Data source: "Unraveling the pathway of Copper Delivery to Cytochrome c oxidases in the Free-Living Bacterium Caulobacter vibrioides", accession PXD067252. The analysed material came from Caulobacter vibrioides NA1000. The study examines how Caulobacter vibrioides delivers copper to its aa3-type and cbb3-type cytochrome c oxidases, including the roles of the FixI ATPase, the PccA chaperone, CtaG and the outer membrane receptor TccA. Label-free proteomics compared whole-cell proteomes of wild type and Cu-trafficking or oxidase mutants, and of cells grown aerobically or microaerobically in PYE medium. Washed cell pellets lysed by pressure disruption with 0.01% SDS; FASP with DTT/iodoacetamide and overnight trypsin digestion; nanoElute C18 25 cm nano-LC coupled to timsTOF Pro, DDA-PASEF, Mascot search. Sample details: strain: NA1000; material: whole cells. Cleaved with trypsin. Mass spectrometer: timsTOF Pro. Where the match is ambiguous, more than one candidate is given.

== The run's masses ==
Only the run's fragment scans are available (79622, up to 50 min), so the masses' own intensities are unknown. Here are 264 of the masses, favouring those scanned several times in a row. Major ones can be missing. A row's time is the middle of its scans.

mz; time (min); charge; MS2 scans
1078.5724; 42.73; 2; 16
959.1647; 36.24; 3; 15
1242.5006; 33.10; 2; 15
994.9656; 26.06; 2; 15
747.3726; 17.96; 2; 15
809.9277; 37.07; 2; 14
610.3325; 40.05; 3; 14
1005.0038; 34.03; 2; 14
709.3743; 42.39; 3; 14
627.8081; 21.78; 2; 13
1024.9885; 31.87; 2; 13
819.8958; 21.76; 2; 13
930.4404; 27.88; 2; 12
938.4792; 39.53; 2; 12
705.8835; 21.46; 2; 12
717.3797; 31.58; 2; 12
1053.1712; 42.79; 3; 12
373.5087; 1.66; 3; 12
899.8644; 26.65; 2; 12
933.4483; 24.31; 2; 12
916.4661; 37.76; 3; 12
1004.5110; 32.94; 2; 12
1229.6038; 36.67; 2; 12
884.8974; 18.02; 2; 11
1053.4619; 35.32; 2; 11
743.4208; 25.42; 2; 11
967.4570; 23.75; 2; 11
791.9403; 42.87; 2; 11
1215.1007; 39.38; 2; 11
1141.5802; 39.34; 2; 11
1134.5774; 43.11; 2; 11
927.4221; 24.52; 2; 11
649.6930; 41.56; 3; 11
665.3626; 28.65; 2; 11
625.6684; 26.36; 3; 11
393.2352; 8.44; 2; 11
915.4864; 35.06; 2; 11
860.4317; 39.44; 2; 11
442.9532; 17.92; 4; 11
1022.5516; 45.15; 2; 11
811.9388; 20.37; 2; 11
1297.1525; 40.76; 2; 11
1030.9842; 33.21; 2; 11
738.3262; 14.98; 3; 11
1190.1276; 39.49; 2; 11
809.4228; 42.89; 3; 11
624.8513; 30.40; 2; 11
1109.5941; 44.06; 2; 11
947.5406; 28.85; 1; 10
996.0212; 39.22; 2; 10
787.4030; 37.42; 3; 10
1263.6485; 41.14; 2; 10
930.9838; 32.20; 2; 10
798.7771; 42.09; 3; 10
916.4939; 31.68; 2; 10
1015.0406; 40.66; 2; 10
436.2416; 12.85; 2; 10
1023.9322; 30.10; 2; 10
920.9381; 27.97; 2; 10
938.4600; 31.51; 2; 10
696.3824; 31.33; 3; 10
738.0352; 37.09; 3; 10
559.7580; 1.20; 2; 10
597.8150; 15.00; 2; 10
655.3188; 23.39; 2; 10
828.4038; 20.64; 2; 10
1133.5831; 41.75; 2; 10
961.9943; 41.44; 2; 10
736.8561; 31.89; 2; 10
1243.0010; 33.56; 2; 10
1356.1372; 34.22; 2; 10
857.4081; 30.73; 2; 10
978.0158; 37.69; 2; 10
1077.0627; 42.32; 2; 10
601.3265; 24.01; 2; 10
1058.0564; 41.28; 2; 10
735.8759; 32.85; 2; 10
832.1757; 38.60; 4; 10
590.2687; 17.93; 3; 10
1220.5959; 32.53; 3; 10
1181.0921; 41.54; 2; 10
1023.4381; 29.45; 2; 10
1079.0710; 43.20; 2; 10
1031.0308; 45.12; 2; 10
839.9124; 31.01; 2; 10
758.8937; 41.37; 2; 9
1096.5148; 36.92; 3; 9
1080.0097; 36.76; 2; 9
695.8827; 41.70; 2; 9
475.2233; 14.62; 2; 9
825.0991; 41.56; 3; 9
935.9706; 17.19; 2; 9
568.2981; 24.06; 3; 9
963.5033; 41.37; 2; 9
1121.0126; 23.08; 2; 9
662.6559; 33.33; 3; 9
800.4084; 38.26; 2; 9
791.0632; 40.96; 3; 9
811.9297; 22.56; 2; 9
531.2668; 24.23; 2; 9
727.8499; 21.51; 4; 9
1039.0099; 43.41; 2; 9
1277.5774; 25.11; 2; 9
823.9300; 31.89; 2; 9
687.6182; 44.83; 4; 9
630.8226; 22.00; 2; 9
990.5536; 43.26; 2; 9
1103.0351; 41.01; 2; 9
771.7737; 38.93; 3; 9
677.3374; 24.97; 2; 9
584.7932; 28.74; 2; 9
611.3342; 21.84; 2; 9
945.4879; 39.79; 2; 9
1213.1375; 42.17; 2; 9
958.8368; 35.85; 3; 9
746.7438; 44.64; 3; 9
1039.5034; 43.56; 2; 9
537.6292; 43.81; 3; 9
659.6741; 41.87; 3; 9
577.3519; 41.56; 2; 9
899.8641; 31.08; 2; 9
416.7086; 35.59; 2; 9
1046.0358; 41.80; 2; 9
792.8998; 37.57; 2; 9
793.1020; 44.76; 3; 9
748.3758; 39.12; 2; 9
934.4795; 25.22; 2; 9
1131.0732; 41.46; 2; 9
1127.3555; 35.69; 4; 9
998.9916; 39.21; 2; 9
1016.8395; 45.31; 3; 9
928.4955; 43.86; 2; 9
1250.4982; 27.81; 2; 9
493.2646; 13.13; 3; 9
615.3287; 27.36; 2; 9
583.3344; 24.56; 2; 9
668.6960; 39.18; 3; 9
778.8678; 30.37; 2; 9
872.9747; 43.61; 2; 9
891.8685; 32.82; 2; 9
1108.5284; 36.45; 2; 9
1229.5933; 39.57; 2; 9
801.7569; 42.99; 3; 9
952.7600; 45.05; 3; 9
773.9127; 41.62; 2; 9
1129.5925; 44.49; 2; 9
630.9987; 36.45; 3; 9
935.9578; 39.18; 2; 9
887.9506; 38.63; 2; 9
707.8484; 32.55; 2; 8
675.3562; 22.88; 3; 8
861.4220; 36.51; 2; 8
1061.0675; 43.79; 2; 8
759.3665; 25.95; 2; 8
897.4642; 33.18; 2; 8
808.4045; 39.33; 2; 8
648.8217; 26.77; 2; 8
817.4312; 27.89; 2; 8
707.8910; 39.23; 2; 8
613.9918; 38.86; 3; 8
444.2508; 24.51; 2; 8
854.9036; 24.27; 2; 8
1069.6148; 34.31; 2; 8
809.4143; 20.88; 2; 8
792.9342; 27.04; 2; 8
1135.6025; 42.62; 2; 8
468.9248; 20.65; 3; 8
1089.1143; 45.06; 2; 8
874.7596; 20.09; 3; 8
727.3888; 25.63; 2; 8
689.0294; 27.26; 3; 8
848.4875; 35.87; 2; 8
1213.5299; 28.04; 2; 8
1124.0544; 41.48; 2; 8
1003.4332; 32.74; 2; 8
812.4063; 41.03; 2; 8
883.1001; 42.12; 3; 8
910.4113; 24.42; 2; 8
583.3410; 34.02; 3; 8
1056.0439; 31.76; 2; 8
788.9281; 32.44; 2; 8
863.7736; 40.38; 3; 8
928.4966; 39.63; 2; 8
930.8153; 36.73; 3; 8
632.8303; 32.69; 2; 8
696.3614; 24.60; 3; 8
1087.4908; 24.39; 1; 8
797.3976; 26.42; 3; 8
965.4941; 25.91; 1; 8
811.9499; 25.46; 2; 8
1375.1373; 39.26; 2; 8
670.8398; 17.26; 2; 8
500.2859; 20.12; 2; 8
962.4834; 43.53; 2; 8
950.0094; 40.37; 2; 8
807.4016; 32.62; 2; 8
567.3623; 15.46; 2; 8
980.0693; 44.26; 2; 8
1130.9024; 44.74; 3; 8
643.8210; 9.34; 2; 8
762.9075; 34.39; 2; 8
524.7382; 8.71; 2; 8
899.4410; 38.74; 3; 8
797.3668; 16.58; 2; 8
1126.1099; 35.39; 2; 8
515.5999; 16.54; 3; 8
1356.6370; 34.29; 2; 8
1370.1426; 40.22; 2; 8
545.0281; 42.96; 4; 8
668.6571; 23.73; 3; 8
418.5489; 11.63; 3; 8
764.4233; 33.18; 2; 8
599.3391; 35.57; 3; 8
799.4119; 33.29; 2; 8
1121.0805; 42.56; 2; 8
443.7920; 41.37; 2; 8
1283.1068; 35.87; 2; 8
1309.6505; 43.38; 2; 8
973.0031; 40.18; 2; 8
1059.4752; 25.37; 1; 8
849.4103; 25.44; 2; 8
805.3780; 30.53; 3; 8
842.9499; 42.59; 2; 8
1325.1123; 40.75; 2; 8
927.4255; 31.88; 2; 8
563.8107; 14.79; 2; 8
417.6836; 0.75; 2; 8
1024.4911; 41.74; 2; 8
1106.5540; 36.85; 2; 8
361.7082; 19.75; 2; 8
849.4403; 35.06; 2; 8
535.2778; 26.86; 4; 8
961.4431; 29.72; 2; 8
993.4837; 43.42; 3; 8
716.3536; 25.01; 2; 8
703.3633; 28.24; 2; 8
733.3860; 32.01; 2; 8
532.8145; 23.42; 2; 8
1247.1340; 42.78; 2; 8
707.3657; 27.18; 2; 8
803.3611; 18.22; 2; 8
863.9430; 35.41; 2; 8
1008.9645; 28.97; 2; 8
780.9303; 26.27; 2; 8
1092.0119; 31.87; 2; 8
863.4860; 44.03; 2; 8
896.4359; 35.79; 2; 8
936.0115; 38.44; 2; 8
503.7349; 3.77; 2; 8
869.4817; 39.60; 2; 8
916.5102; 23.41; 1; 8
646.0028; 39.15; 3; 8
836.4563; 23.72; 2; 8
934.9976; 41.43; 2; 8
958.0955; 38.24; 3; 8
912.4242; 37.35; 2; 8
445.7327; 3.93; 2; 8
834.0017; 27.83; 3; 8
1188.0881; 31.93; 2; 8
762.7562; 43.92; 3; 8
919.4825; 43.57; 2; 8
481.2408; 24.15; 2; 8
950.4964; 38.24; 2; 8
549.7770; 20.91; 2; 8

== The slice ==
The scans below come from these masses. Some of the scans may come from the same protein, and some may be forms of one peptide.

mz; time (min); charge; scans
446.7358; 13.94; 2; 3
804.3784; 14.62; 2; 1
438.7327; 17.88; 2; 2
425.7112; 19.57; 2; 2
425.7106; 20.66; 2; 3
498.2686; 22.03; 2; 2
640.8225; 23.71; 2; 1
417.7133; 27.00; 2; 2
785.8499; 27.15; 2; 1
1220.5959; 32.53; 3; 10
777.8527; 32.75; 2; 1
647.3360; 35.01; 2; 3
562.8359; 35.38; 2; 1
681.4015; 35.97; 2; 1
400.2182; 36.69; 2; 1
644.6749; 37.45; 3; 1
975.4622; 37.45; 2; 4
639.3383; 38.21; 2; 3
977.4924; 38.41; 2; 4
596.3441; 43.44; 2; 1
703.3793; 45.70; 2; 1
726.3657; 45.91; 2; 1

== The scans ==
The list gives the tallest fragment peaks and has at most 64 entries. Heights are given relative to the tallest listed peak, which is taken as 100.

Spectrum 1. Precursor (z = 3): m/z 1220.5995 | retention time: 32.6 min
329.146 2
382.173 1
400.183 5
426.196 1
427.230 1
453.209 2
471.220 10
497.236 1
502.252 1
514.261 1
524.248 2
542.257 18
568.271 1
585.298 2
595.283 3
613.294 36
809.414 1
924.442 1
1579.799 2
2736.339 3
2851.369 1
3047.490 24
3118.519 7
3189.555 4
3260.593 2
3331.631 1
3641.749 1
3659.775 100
Best candidate: unknown

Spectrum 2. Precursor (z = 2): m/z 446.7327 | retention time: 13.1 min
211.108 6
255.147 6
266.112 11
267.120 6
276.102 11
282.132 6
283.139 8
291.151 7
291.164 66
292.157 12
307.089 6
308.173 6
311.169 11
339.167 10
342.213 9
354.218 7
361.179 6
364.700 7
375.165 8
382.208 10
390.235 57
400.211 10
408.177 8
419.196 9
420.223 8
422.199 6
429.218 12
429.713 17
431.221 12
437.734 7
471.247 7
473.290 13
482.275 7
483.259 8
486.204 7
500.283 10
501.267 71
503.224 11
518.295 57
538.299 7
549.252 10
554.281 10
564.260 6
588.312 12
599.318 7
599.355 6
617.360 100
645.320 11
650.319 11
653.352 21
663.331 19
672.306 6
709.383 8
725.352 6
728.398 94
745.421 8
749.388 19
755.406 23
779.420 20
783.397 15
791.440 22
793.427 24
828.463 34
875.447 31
Best candidate: M[+15.9949]QVQVSGK
Confidence: confident
Next best: n/a
Source protein: Ribosome hibernation promoting factor (hpf, A0A0H3CE34)
What each peak is: 276.102: b2, 291.164: y3, 311.169: b3-CH4SO, 364.700: y7-NH3^2, 375.165: b3, 390.235: y4, 437.734: p-H2O^2, 486.204: b4-NH3, 500.283: y5-H2O, 501.267: y5-NH3, 503.224: b4, 518.295: y5, 538.299: b5-CH4SO, 599.355: y6-H2O, 617.360: y6, 672.306: b6-NH3, 728.398: y7-NH3, 745.421: y7

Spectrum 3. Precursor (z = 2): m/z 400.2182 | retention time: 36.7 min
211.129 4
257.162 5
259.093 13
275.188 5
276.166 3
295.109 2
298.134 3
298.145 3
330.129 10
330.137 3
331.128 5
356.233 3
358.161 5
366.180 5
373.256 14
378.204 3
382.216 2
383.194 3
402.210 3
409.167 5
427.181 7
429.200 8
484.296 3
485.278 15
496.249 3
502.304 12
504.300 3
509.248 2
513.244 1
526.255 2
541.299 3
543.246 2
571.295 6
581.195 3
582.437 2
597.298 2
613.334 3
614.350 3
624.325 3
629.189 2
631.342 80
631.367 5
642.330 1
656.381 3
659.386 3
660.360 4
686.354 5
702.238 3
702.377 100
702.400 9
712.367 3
Best candidate: PAEEVVR
Confidence: confident
Next best: n/a
Source protein: Quinol cytochrome oxidase polypeptide I (qoxB, A0A0H3C8Y3)
What each peak is: 257.162: y2-NH3, 259.093: int(EE), 298.145: b3, 330.129: int(AEE), 356.233: y3-NH3, 358.161: int(EEV), 373.256: y3, 409.167: b4-H2O, 427.181: b4, 429.200: int(AEEV), 484.296: y4-H2O, 485.278: y4-NH3, 502.304: y4, 526.255: b5, 613.334: y5-H2O, 631.342: y5, 702.377: y6

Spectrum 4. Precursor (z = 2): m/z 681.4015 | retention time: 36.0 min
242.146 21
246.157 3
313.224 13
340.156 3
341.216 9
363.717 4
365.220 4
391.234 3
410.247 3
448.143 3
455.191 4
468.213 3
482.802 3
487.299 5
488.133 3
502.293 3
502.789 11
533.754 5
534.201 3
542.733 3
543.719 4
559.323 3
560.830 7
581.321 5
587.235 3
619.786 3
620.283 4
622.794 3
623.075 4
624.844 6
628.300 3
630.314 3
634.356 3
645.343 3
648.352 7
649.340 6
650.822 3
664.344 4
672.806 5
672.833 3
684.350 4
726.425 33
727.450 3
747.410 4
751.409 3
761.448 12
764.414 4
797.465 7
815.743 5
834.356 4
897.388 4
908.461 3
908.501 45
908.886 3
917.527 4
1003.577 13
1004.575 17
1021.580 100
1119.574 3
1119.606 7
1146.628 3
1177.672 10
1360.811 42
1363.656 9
Best candidate: none found

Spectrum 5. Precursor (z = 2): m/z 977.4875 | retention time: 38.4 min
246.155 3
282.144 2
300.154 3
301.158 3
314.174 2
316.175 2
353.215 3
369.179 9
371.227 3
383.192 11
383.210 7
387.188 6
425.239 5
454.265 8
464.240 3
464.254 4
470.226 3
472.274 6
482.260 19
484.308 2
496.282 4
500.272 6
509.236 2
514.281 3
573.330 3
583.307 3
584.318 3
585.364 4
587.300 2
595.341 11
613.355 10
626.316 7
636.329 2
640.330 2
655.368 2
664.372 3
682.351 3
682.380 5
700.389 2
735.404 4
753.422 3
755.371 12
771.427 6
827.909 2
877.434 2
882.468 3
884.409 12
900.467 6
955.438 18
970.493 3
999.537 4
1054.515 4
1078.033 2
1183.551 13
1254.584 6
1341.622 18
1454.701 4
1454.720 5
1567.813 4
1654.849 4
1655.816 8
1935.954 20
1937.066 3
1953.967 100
Best candidate: EAVSILSAEVAEEGWHAR
Confidence: confident
Next best: n/a
Source protein: tRNA pseudouridine synthase A (truA, B8GYF0)
What each peak is: 246.155: y2, 282.144: b3-H2O, 300.154: b3, 369.179: b4-H2O, 371.227: int(AVSI), 383.210: y3, 387.188: b4, 472.274: a5, 482.260: b5-H2O, 500.272: b5, 585.364: a6, 595.341: b6-H2O, 613.355: b6, 626.316: y5, 682.380: b7-H2O, 700.389: b7, 753.422: b8-H2O, 755.371: y6, 771.427: b8, 827.909: y15^2, 877.434: y16^2, 882.468: b9-H2O, 884.409: y7, 900.467: b9, 955.438: y8, 999.537: b10, 1054.515: y9, 1183.551: y10, 1254.584: y11, 1341.622: y12, 1454.701: y13, 1567.813: y14, 1953.967: p

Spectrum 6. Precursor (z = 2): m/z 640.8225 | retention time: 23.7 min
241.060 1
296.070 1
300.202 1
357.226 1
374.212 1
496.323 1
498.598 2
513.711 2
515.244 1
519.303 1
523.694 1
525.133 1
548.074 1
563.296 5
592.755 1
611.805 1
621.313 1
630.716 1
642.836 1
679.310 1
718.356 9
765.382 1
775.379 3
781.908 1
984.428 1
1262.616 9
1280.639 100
Best candidate: RVEAFDGPAYR
Confidence: possible
Next best: n/a
Source protein: ARO8 family aminotransferase/HTH DNA-binding protein (CCNA_03215, A0A0H3CE95), if the peptide is right
What each peak is: 357.226: a3, 563.296: y5, 718.356: b6, 775.379: b7, 1280.639: p

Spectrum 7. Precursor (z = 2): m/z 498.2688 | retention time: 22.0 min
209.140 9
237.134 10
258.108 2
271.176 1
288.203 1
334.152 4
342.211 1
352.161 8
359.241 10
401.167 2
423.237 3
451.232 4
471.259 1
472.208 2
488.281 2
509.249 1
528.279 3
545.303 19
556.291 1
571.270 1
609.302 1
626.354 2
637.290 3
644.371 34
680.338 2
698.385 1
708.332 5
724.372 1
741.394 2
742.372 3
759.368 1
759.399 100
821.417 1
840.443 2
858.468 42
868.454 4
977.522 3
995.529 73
Best candidate: HVDVGEALR
Confidence: confident
Next best: n/a
Source protein: Ribosome hibernation promoting factor (hpf, A0A0H3CE34)
What each peak is: 209.140: a2, 237.134: b2, 258.108: int(GEA), 271.176: y2-NH3, 288.203: y2, 334.152: b3-H2O, 342.211: y3-NH3, 352.161: b3, 359.241: y3, 401.167: int(DVGE), 423.237: a4, 451.232: b4, 471.259: y4-NH3, 488.281: y4, 528.279: y5-NH3, 545.303: y5, 609.302: a6, 637.290: b6, 644.371: y6, 680.338: a7, 708.332: b7, 741.394: y7-H2O, 742.372: y7-NH3, 759.399: y7, 821.417: b8, 858.468: y8, 995.529: p

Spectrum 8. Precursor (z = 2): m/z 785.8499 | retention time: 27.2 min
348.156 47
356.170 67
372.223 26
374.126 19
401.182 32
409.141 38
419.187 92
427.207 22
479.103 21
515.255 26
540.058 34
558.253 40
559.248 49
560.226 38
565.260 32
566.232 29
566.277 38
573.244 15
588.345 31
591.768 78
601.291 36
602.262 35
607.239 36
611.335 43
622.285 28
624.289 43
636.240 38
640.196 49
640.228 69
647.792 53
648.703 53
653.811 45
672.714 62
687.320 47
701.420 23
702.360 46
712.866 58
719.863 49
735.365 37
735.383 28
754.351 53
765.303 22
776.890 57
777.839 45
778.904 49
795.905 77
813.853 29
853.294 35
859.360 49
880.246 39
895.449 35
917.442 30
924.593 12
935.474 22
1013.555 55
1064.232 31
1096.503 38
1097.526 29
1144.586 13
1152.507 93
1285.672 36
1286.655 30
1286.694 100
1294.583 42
Best candidate: FEAAGC[+57.0215]AELGEAM[+15.9949]AK
Confidence: confident
Next best: n/a
Source protein: 2-polyprenylphenol 6-hydroxylase accessory protein UbiB (ubiB, A0A0H3CCL8)
What each peak is: 348.156: b3, 372.223: y4-CH4SO, 401.182: b4-H2O, 419.187: b4, 565.260: y5, 622.285: y6, 636.240: b6, 647.792: y13^2, 735.365: y7, 917.442: y9-H2O, 1152.507: y11, 1294.583: y13
Looks chimeric with: FHAAMQGQLAQVGGR [z=2] - 356.170: b3, 427.207: b4, 1144.586: y11, 1286.655: y13

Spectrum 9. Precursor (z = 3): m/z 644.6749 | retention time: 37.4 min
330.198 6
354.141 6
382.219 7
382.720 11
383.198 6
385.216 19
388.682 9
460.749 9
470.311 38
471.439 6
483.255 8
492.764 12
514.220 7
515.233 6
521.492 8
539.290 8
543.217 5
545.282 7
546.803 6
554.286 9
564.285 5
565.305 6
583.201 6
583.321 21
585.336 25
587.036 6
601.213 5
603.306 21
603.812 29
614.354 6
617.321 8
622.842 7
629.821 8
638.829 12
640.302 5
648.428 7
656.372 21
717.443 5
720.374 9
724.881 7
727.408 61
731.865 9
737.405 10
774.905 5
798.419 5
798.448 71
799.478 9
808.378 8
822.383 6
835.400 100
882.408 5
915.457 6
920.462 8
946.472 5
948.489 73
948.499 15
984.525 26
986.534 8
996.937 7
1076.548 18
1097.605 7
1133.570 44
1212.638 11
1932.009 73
Best candidate: RIDPTHDLWAAADPVVR
Confidence: confident
Next best: n/a
Source protein: 2-polyprenylphenol 6-hydroxylase accessory protein UbiB (ubiB, A0A0H3CCL8)
What each peak is: 354.141: int(THD), 385.216: b3, 470.311: y4, 492.764: y9^2, 565.305: b5-H2O, 583.321: b5, 585.336: y5, 603.306: b10^2, 603.812: b10^2 isotope, 629.821: b11-H2O^2, 638.829: b11^2, 656.372: y6, 720.374: b6, 727.408: y7, 731.865: b13^2, 798.448: y8, 835.400: b7, 948.489: b8, 984.525: y9, 1097.605: y10, 1212.638: y11, 1932.009: p

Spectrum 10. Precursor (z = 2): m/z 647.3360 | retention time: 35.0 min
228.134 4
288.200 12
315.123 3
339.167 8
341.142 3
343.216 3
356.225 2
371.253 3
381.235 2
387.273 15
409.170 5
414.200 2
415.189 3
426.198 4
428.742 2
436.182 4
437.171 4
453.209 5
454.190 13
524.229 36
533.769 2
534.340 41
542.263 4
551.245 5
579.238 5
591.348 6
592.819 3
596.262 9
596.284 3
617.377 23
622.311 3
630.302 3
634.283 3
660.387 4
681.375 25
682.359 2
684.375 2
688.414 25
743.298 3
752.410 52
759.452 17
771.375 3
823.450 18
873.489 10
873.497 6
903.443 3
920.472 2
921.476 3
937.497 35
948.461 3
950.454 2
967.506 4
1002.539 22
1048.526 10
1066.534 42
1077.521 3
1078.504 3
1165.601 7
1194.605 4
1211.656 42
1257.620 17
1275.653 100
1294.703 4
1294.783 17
Best candidate: QVENAAM[+15.9949]FVLR
Confidence: confident
Next best: n/a
Source protein: Ribosome hibernation promoting factor (hpf, A0A0H3CE34)
What each peak is: 228.134: b2, 288.200: y2, 339.167: b3-H2O, 387.273: y3, 414.200: int(VENA), 453.209: b4-H2O, 454.190: b4-NH3, 533.769: y9^2, 534.340: y4, 542.263: b5, 596.262: b6-NH3, 617.377: y5-CH4SO, 681.375: y5, 688.414: y6-CH4SO, 743.298: b7-NH3, 752.410: y6, 759.452: y7-CH4SO, 823.450: y7, 873.497: y8-CH4SO, 920.472: y8-NH3, 921.476: y8-NH3 isotope, 937.497: y8, 1002.539: y9-CH4SO, 1048.526: y9-H2O, 1066.534: y9, 1165.601: y10

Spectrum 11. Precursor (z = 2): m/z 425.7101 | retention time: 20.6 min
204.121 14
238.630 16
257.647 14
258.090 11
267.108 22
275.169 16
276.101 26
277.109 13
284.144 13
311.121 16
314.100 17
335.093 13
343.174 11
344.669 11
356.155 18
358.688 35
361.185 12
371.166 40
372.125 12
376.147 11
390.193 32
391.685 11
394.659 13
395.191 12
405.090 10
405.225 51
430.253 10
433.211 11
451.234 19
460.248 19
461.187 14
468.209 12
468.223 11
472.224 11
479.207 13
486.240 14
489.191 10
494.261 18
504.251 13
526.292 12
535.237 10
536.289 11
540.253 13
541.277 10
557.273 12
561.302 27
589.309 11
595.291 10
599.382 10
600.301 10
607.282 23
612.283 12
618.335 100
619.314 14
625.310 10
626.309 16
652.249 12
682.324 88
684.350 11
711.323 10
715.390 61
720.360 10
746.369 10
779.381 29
Best candidate: APGMSLM[+15.9949]K
Confidence: probable
Next best: n/a
Source protein: Quinol cytochrome oxidase polypeptide I (qoxB, A0A0H3C8Y3)
What each peak is: 238.630: y4-H2O^2, 390.193: y7^2, 494.261: y4, 557.273: b6, 561.302: y5-CH4SO, 607.282: y5-H2O, 625.310: y5, 682.324: y6, 779.381: y7

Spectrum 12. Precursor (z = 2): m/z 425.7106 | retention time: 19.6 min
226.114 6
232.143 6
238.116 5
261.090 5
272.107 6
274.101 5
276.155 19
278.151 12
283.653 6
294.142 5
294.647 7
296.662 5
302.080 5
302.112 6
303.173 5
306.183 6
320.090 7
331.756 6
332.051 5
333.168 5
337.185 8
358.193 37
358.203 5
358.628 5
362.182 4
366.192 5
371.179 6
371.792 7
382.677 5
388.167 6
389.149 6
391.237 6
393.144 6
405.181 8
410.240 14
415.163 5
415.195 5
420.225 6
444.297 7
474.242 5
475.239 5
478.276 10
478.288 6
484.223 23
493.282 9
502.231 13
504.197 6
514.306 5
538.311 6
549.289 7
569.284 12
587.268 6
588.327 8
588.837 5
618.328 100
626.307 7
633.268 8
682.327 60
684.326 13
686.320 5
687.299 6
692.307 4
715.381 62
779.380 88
Best candidate: APGM[+15.9949]SLMK
Confidence: confident
Next best: n/a
Source protein: Quinol cytochrome oxidase polypeptide I (qoxB, A0A0H3C8Y3)
What each peak is: 226.114: b3, 278.151: y2, 389.149: int(PGM[+15.9949]S), 391.237: y3, 405.181: int(GM[+15.9949]SL), 478.276: y4, 502.231: int(PGM[+15.9949]SL), 618.328: y6-CH4SO, 682.327: y6, 715.381: y7-CH4SO, 779.380: y7

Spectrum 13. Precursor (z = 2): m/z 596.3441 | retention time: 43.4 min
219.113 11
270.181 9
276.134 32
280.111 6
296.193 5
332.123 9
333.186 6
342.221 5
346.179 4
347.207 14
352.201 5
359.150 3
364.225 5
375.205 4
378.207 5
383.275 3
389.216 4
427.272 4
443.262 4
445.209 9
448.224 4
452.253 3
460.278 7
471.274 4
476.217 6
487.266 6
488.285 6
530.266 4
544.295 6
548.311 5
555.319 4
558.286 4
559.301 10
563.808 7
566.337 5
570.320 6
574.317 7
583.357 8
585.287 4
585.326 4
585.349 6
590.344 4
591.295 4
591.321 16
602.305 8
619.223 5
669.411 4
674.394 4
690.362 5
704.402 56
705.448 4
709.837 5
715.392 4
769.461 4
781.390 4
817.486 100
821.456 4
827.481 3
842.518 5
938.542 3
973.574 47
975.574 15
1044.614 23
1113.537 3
Best candidate: FAGVILMEAIK
Confidence: confident
Next best: n/a
Source protein: Methyltransferase (CCNA_00554, A0A0H3C5R0)
What each peak is: 219.113: b2, 270.181: int(GVI), 276.134: b3, 347.207: a4, 375.205: b4, 445.209: int(LMEA), 460.278: y4, 488.285: b5, 583.357: b6-H2O, 591.321: y5, 704.402: y6, 817.486: y7, 973.574: y9, 1044.614: y10

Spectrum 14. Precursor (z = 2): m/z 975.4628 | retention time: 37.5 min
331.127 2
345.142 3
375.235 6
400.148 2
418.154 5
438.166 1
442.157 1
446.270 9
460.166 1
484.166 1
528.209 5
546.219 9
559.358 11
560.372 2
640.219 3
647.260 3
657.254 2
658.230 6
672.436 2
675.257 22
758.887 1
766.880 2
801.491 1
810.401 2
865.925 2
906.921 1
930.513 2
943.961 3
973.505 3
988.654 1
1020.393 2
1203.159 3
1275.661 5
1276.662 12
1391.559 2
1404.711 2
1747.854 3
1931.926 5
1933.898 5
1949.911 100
Best candidate: SDQSQEPTM[+15.9949]EEILASIR
Confidence: confident
Next best: n/a
Source protein: Pole-organizing protein popZ (popZ, A0A0H3C7Y4)
What each peak is: 331.127: b3, 345.142: int(SQE), 375.235: y3, 400.148: b4-H2O, 418.154: b4, 446.270: y4, 528.209: b5-H2O, 546.219: b5, 559.358: y5, 647.260: a6, 657.254: b6-H2O, 658.230: b6-NH3, 672.436: y6, 675.257: b6, 766.880: y13^2, 801.491: y7, 810.401: y14^2, 865.925: y15-NH3^2, 930.513: y8, 1020.393: b9, 1275.661: y11, 1391.559: b12, 1404.711: y12, 1747.854: y15, 1949.911: p

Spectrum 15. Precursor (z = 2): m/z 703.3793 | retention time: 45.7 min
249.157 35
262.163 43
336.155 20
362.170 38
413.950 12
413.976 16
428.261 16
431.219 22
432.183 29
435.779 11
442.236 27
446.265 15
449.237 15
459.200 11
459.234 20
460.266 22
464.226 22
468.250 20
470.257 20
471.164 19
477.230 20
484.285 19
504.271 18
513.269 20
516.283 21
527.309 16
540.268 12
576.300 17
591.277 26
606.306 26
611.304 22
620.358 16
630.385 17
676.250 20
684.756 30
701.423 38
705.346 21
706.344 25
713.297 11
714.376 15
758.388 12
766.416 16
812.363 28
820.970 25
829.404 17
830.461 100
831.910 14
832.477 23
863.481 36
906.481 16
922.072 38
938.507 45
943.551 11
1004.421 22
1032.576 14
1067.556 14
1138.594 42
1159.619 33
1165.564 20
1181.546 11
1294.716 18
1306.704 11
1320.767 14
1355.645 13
Best candidate: VFDTLEAAIADLK
Confidence: confident
Next best: n/a
Source protein: LasT-family rRNA methylase (CCNA_02605, A0A0H3CB27)
What each peak is: 362.170: b3, 446.265: y4, 576.300: b5, 630.385: y6, 701.423: y7, 705.346: b6, 829.404: b8-H2O, 830.461: y8, 943.551: y9, 1159.619: y11, 1306.704: y12

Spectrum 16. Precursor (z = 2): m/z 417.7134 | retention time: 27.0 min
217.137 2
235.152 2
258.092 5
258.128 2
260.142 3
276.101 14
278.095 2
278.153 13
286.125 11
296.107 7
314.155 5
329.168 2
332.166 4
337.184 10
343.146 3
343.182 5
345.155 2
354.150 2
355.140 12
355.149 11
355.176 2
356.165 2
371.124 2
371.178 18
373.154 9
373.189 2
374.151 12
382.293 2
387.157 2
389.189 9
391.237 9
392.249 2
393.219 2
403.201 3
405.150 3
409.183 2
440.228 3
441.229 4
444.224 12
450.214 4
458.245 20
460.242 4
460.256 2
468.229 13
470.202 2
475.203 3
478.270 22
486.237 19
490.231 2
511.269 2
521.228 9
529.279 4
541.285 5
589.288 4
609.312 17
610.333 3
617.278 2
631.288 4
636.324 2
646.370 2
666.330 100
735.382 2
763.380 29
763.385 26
Against scan 11, the neutral mass is about 15.99 Da lighter. Shifted by that mass: scan 11's y4 to 478.270, y5 to 609.312, y6 to 666.330, y7 to 763.385.
Best candidate: APGMSLMK
Confidence: confident
Next best: n/a
Source protein: Quinol cytochrome oxidase polypeptide I (qoxB, A0A0H3C8Y3)
What each peak is: 258.092: int(GMS-H2O), 260.142: y2-H2O, 276.101: int(GMS), 278.153: y2, 314.155: int(MSL-H2O), 332.166: int(MSL), 373.154: int(PGMS), 373.189: y7-H2O^2, 391.237: y3, 460.256: y4-H2O, 478.270: y4, 486.237: int(PGMSL), 609.312: y5, 617.278: int(PGMSLM), 666.330: y6, 763.385: y7

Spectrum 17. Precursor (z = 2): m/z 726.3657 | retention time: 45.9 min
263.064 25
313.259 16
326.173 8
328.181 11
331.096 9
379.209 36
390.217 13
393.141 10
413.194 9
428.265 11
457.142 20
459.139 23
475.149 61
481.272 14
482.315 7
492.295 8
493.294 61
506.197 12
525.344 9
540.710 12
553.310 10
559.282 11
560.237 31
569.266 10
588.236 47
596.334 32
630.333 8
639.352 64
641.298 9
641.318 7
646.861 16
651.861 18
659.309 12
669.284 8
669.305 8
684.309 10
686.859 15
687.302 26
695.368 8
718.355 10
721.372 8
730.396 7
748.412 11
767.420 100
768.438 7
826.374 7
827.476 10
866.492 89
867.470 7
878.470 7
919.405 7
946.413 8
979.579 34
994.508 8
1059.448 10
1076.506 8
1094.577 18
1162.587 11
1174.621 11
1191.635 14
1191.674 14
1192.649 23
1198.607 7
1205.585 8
Best candidate: [+42.0106]-MSPDLVQFIFGR
Confidence: probable
Next best: n/a
Source protein: Quinol cytochrome oxidase polypeptide I (qoxB, A0A0H3C8Y3)
What each peak is: 326.173: int(PDL), 379.209: y3, 492.295: y4, 596.334: y10^2, 639.352: y5, 767.420: y6, 866.492: y7, 979.579: y8, 1174.621: y10-NH3, 1191.635: y10

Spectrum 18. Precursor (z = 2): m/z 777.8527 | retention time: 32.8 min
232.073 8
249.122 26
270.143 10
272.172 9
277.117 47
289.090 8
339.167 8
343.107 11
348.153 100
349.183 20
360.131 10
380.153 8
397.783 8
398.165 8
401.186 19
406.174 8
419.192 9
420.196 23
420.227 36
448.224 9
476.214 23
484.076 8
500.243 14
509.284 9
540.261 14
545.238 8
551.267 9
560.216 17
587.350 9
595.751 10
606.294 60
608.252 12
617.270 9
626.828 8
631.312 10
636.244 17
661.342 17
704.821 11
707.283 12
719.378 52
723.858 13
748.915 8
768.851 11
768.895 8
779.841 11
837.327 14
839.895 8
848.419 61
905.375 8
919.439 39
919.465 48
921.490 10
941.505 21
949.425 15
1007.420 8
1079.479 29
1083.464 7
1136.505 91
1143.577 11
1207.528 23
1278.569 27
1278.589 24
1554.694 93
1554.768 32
Compared with scan 8, this peptide measures about 15.99 Da lighter. Shared peaks include scan 8's b3, b4 and b6. Shifted by that mass: scan 8's y6 to 606.294, y7 to 719.378, y11 to 1136.505, y13 to 1278.589.
Best candidate: FEAAGC[+57.0215]AELGEAMAK
Confidence: confident
Next best: n/a
Source protein: 2-polyprenylphenol 6-hydroxylase accessory protein UbiB (ubiB, A0A0H3CCL8)
What each peak is: 232.073: int(C[+57.0215]A), 249.122: a2, 277.117: b2, 348.153: b3, 360.131: int(AAGC[+57.0215]), 401.186: b4-H2O, 419.192: b4, 420.227: y4, 476.214: b5, 606.294: y6, 608.252: a6, 636.244: b6, 707.283: b7, 719.378: y7, 768.851: p-H2O^2, 848.419: y8, 919.465: y9, 949.425: b9, 1079.479: y10, 1136.505: y11, 1207.528: y12, 1278.589: y13, 1554.694: p

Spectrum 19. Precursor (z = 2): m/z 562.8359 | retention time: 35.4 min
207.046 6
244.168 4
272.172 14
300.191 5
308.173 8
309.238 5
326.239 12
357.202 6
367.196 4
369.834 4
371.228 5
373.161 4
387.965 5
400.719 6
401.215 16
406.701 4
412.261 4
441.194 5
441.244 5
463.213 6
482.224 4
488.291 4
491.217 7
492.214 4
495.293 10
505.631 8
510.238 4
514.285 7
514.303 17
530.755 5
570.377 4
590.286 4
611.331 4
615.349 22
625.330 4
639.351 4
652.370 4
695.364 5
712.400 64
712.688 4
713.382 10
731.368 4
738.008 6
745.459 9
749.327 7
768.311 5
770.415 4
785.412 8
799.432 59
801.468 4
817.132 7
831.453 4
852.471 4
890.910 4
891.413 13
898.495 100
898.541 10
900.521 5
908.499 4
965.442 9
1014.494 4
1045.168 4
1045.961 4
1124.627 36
Best candidate: LLVSPTLEPR
Confidence: confident
Next best: n/a
Source protein: LexA-related transcriptional repressor (CCNA_00080, A0A0H3C567)
What each peak is: 272.172: y2, 300.191: int(LVS), 308.173: y5^2, 326.239: b3, 401.215: y3, 441.244: y8-NH3^2, 514.303: y4, 615.349: y5, 695.364: y6-NH3, 712.400: y6, 799.432: y7, 898.495: y8

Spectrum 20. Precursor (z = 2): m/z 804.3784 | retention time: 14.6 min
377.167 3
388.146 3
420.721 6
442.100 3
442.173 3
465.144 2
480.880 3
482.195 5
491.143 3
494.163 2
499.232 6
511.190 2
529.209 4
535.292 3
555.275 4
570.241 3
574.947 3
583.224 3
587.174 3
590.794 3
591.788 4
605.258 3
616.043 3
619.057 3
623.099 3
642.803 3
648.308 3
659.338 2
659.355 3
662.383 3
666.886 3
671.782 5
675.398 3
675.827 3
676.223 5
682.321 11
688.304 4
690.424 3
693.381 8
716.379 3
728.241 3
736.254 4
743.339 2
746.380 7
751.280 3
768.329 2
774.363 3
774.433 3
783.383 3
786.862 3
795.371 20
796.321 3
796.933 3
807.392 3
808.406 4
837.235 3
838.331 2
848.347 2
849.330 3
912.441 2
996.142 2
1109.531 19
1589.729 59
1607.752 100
Best candidate: QGGANAPTHDQIENR
Confidence: probable
Next best: n/a
Source protein: Parvulin-like PPIase (CCNA_01759, A0A0H3C8Y4)
What each peak is: 482.195: b6-NH3, 499.232: b6, 555.275: y9^2, 590.794: y10^2, 659.355: y5, 774.363: y6, 795.371: p-H2O^2, 1109.531: y9

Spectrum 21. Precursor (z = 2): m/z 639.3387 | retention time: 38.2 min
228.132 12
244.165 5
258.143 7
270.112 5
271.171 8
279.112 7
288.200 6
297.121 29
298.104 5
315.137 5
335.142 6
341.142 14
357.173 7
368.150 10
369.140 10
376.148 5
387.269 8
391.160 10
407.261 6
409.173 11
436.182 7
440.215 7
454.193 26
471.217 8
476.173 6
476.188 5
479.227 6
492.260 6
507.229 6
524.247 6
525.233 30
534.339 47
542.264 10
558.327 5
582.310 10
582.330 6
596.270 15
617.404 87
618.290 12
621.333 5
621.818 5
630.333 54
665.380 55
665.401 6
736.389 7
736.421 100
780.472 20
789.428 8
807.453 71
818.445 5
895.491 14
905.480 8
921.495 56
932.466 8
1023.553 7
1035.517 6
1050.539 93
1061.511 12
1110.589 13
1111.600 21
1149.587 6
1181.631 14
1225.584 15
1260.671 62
Compared with scan 10, the neutral mass is about 15.99 Da lighter. Shared peaks include that scan's b2, b5, y2, y3 and y4. Moved by the same mass: scan 10's y5 to 665.380, y6 to 736.421, y7 to 807.453, y8 to 921.495, y9 to 1050.539.
Best candidate: QVENAAMFVLR
Confidence: confident
Next best: n/a
Source protein: Ribosome hibernation promoting factor (hpf, A0A0H3CE34)
What each peak is: 228.132: b2, 271.171: y2-NH3, 288.200: y2, 357.173: b3, 387.269: y3, 454.193: b4-NH3, 471.217: b4, 524.247: b5-H2O, 525.233: b5-NH3, 534.339: y4, 542.264: b5, 596.270: b6-NH3, 630.333: p-H2O^2, 665.380: y5, 736.421: y6, 807.453: y7, 921.495: y8, 1050.539: y9, 1149.587: y10

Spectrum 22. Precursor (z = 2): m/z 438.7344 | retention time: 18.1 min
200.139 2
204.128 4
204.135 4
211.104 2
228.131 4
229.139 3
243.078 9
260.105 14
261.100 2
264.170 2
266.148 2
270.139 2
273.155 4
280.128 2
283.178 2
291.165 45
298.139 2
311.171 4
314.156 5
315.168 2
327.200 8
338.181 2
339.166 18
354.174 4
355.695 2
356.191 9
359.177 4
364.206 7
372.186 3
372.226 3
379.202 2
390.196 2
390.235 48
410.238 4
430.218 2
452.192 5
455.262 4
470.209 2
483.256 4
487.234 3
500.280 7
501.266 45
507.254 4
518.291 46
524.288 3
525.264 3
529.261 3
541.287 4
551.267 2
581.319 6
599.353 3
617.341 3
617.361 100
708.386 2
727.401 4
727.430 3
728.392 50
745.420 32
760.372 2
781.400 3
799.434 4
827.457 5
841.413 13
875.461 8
Relative to scan 2, this peptide measures about 16.00 Da lighter. The peaks in common include that scan's y3, y4, y5, y6 and y7. Moved by the same mass: scan 2's b2 to 260.105, b3 to 359.177, b4 to 487.234.
Best candidate: MQVQVSGK
Confidence: confident
Next best: n/a
Source protein: Ribosome hibernation promoting factor (hpf, A0A0H3CE34)
What each peak is: 204.135: y2, 243.078: b2-NH3, 260.105: b2, 273.155: y3-H2O, 291.165: y3, 315.168: int(QVS), 327.200: int(VQV), 356.191: int(QVQ), 359.177: b3, 364.206: y7-H2O^2, 372.186: int(QVSG), 372.226: y4-H2O, 390.235: y4, 430.218: p-NH3^2, 455.262: int(QVQV), 470.209: b4-NH3, 487.234: b4, 500.280: y5-H2O, 501.266: y5-NH3, 518.291: y5, 599.353: y6-H2O, 617.361: y6, 727.401: y7-H2O, 728.392: y7-NH3, 745.420: y7

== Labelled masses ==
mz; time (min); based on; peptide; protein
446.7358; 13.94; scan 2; M[+15.9949]QVQVSGK; hpf
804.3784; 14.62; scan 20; QGGANAPTHDQIENR; Parvulin-like PPIase (A0A0H3C8Y4)
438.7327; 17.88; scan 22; MQVQVSGK; hpf
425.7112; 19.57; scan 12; APGM[+15.9949]SLMK; qoxB
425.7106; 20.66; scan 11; APGMSLM[+15.9949]K; qoxB
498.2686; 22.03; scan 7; HVDVGEALR; hpf
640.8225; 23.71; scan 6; RVEAFDGPAYR (uncertain); ARO8 family aminotransferase/HTH DNA-binding protein (A0A0H3CE95), if the peptide is right
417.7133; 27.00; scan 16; APGMSLMK; qoxB
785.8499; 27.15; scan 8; FEAAGC[+57.0215]AELGEAM[+15.9949]AK; ubiB
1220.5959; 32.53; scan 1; unknown; -
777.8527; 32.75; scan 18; FEAAGC[+57.0215]AELGEAMAK; ubiB
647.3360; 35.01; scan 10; QVENAAM[+15.9949]FVLR; hpf
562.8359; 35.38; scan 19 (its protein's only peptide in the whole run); LLVSPTLEPR; LexA-related transcriptional repressor (A0A0H3C567) (rests on one peptide)
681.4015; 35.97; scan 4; unknown; -
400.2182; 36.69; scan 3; PAEEVVR; qoxB
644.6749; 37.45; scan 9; RIDPTHDLWAAADPVVR; ubiB
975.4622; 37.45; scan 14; SDQSQEPTM[+15.9949]EEILASIR; popZ
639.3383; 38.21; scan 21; QVENAAMFVLR; hpf
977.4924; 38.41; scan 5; EAVSILSAEVAEEGWHAR; truA
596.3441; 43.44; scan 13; FAGVILMEAIK; Methyltransferase (A0A0H3C5R0)
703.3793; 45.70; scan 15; VFDTLEAAIADLK; LasT-family rRNA methylase (A0A0H3CB27)
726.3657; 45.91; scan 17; [+42.0106]-MSPDLVQFIFGR; qoxB

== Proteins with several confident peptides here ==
- Scans 2, 7, 10, 21 and 22: 3 peptides of Ribosome hibernation promoting factor (hpf, A0A0H3CE34). These scans cover residues 1-17 and 105-115 of its 208 residues.
- Scans 3, 11, 12, 16 and 17: 3 peptides of Quinol cytochrome oxidase polypeptide I (qoxB, A0A0H3C8Y3). These scans cover residues 1-12, 225-232 and 646-652 of its 665 residues.
- Scans 8, 9 and 18: 2 peptides of 2-polyprenylphenol 6-hydroxylase accessory protein UbiB (ubiB, A0A0H3CCL8). These scans cover residues 208-222 and 414-430 of its 502 residues.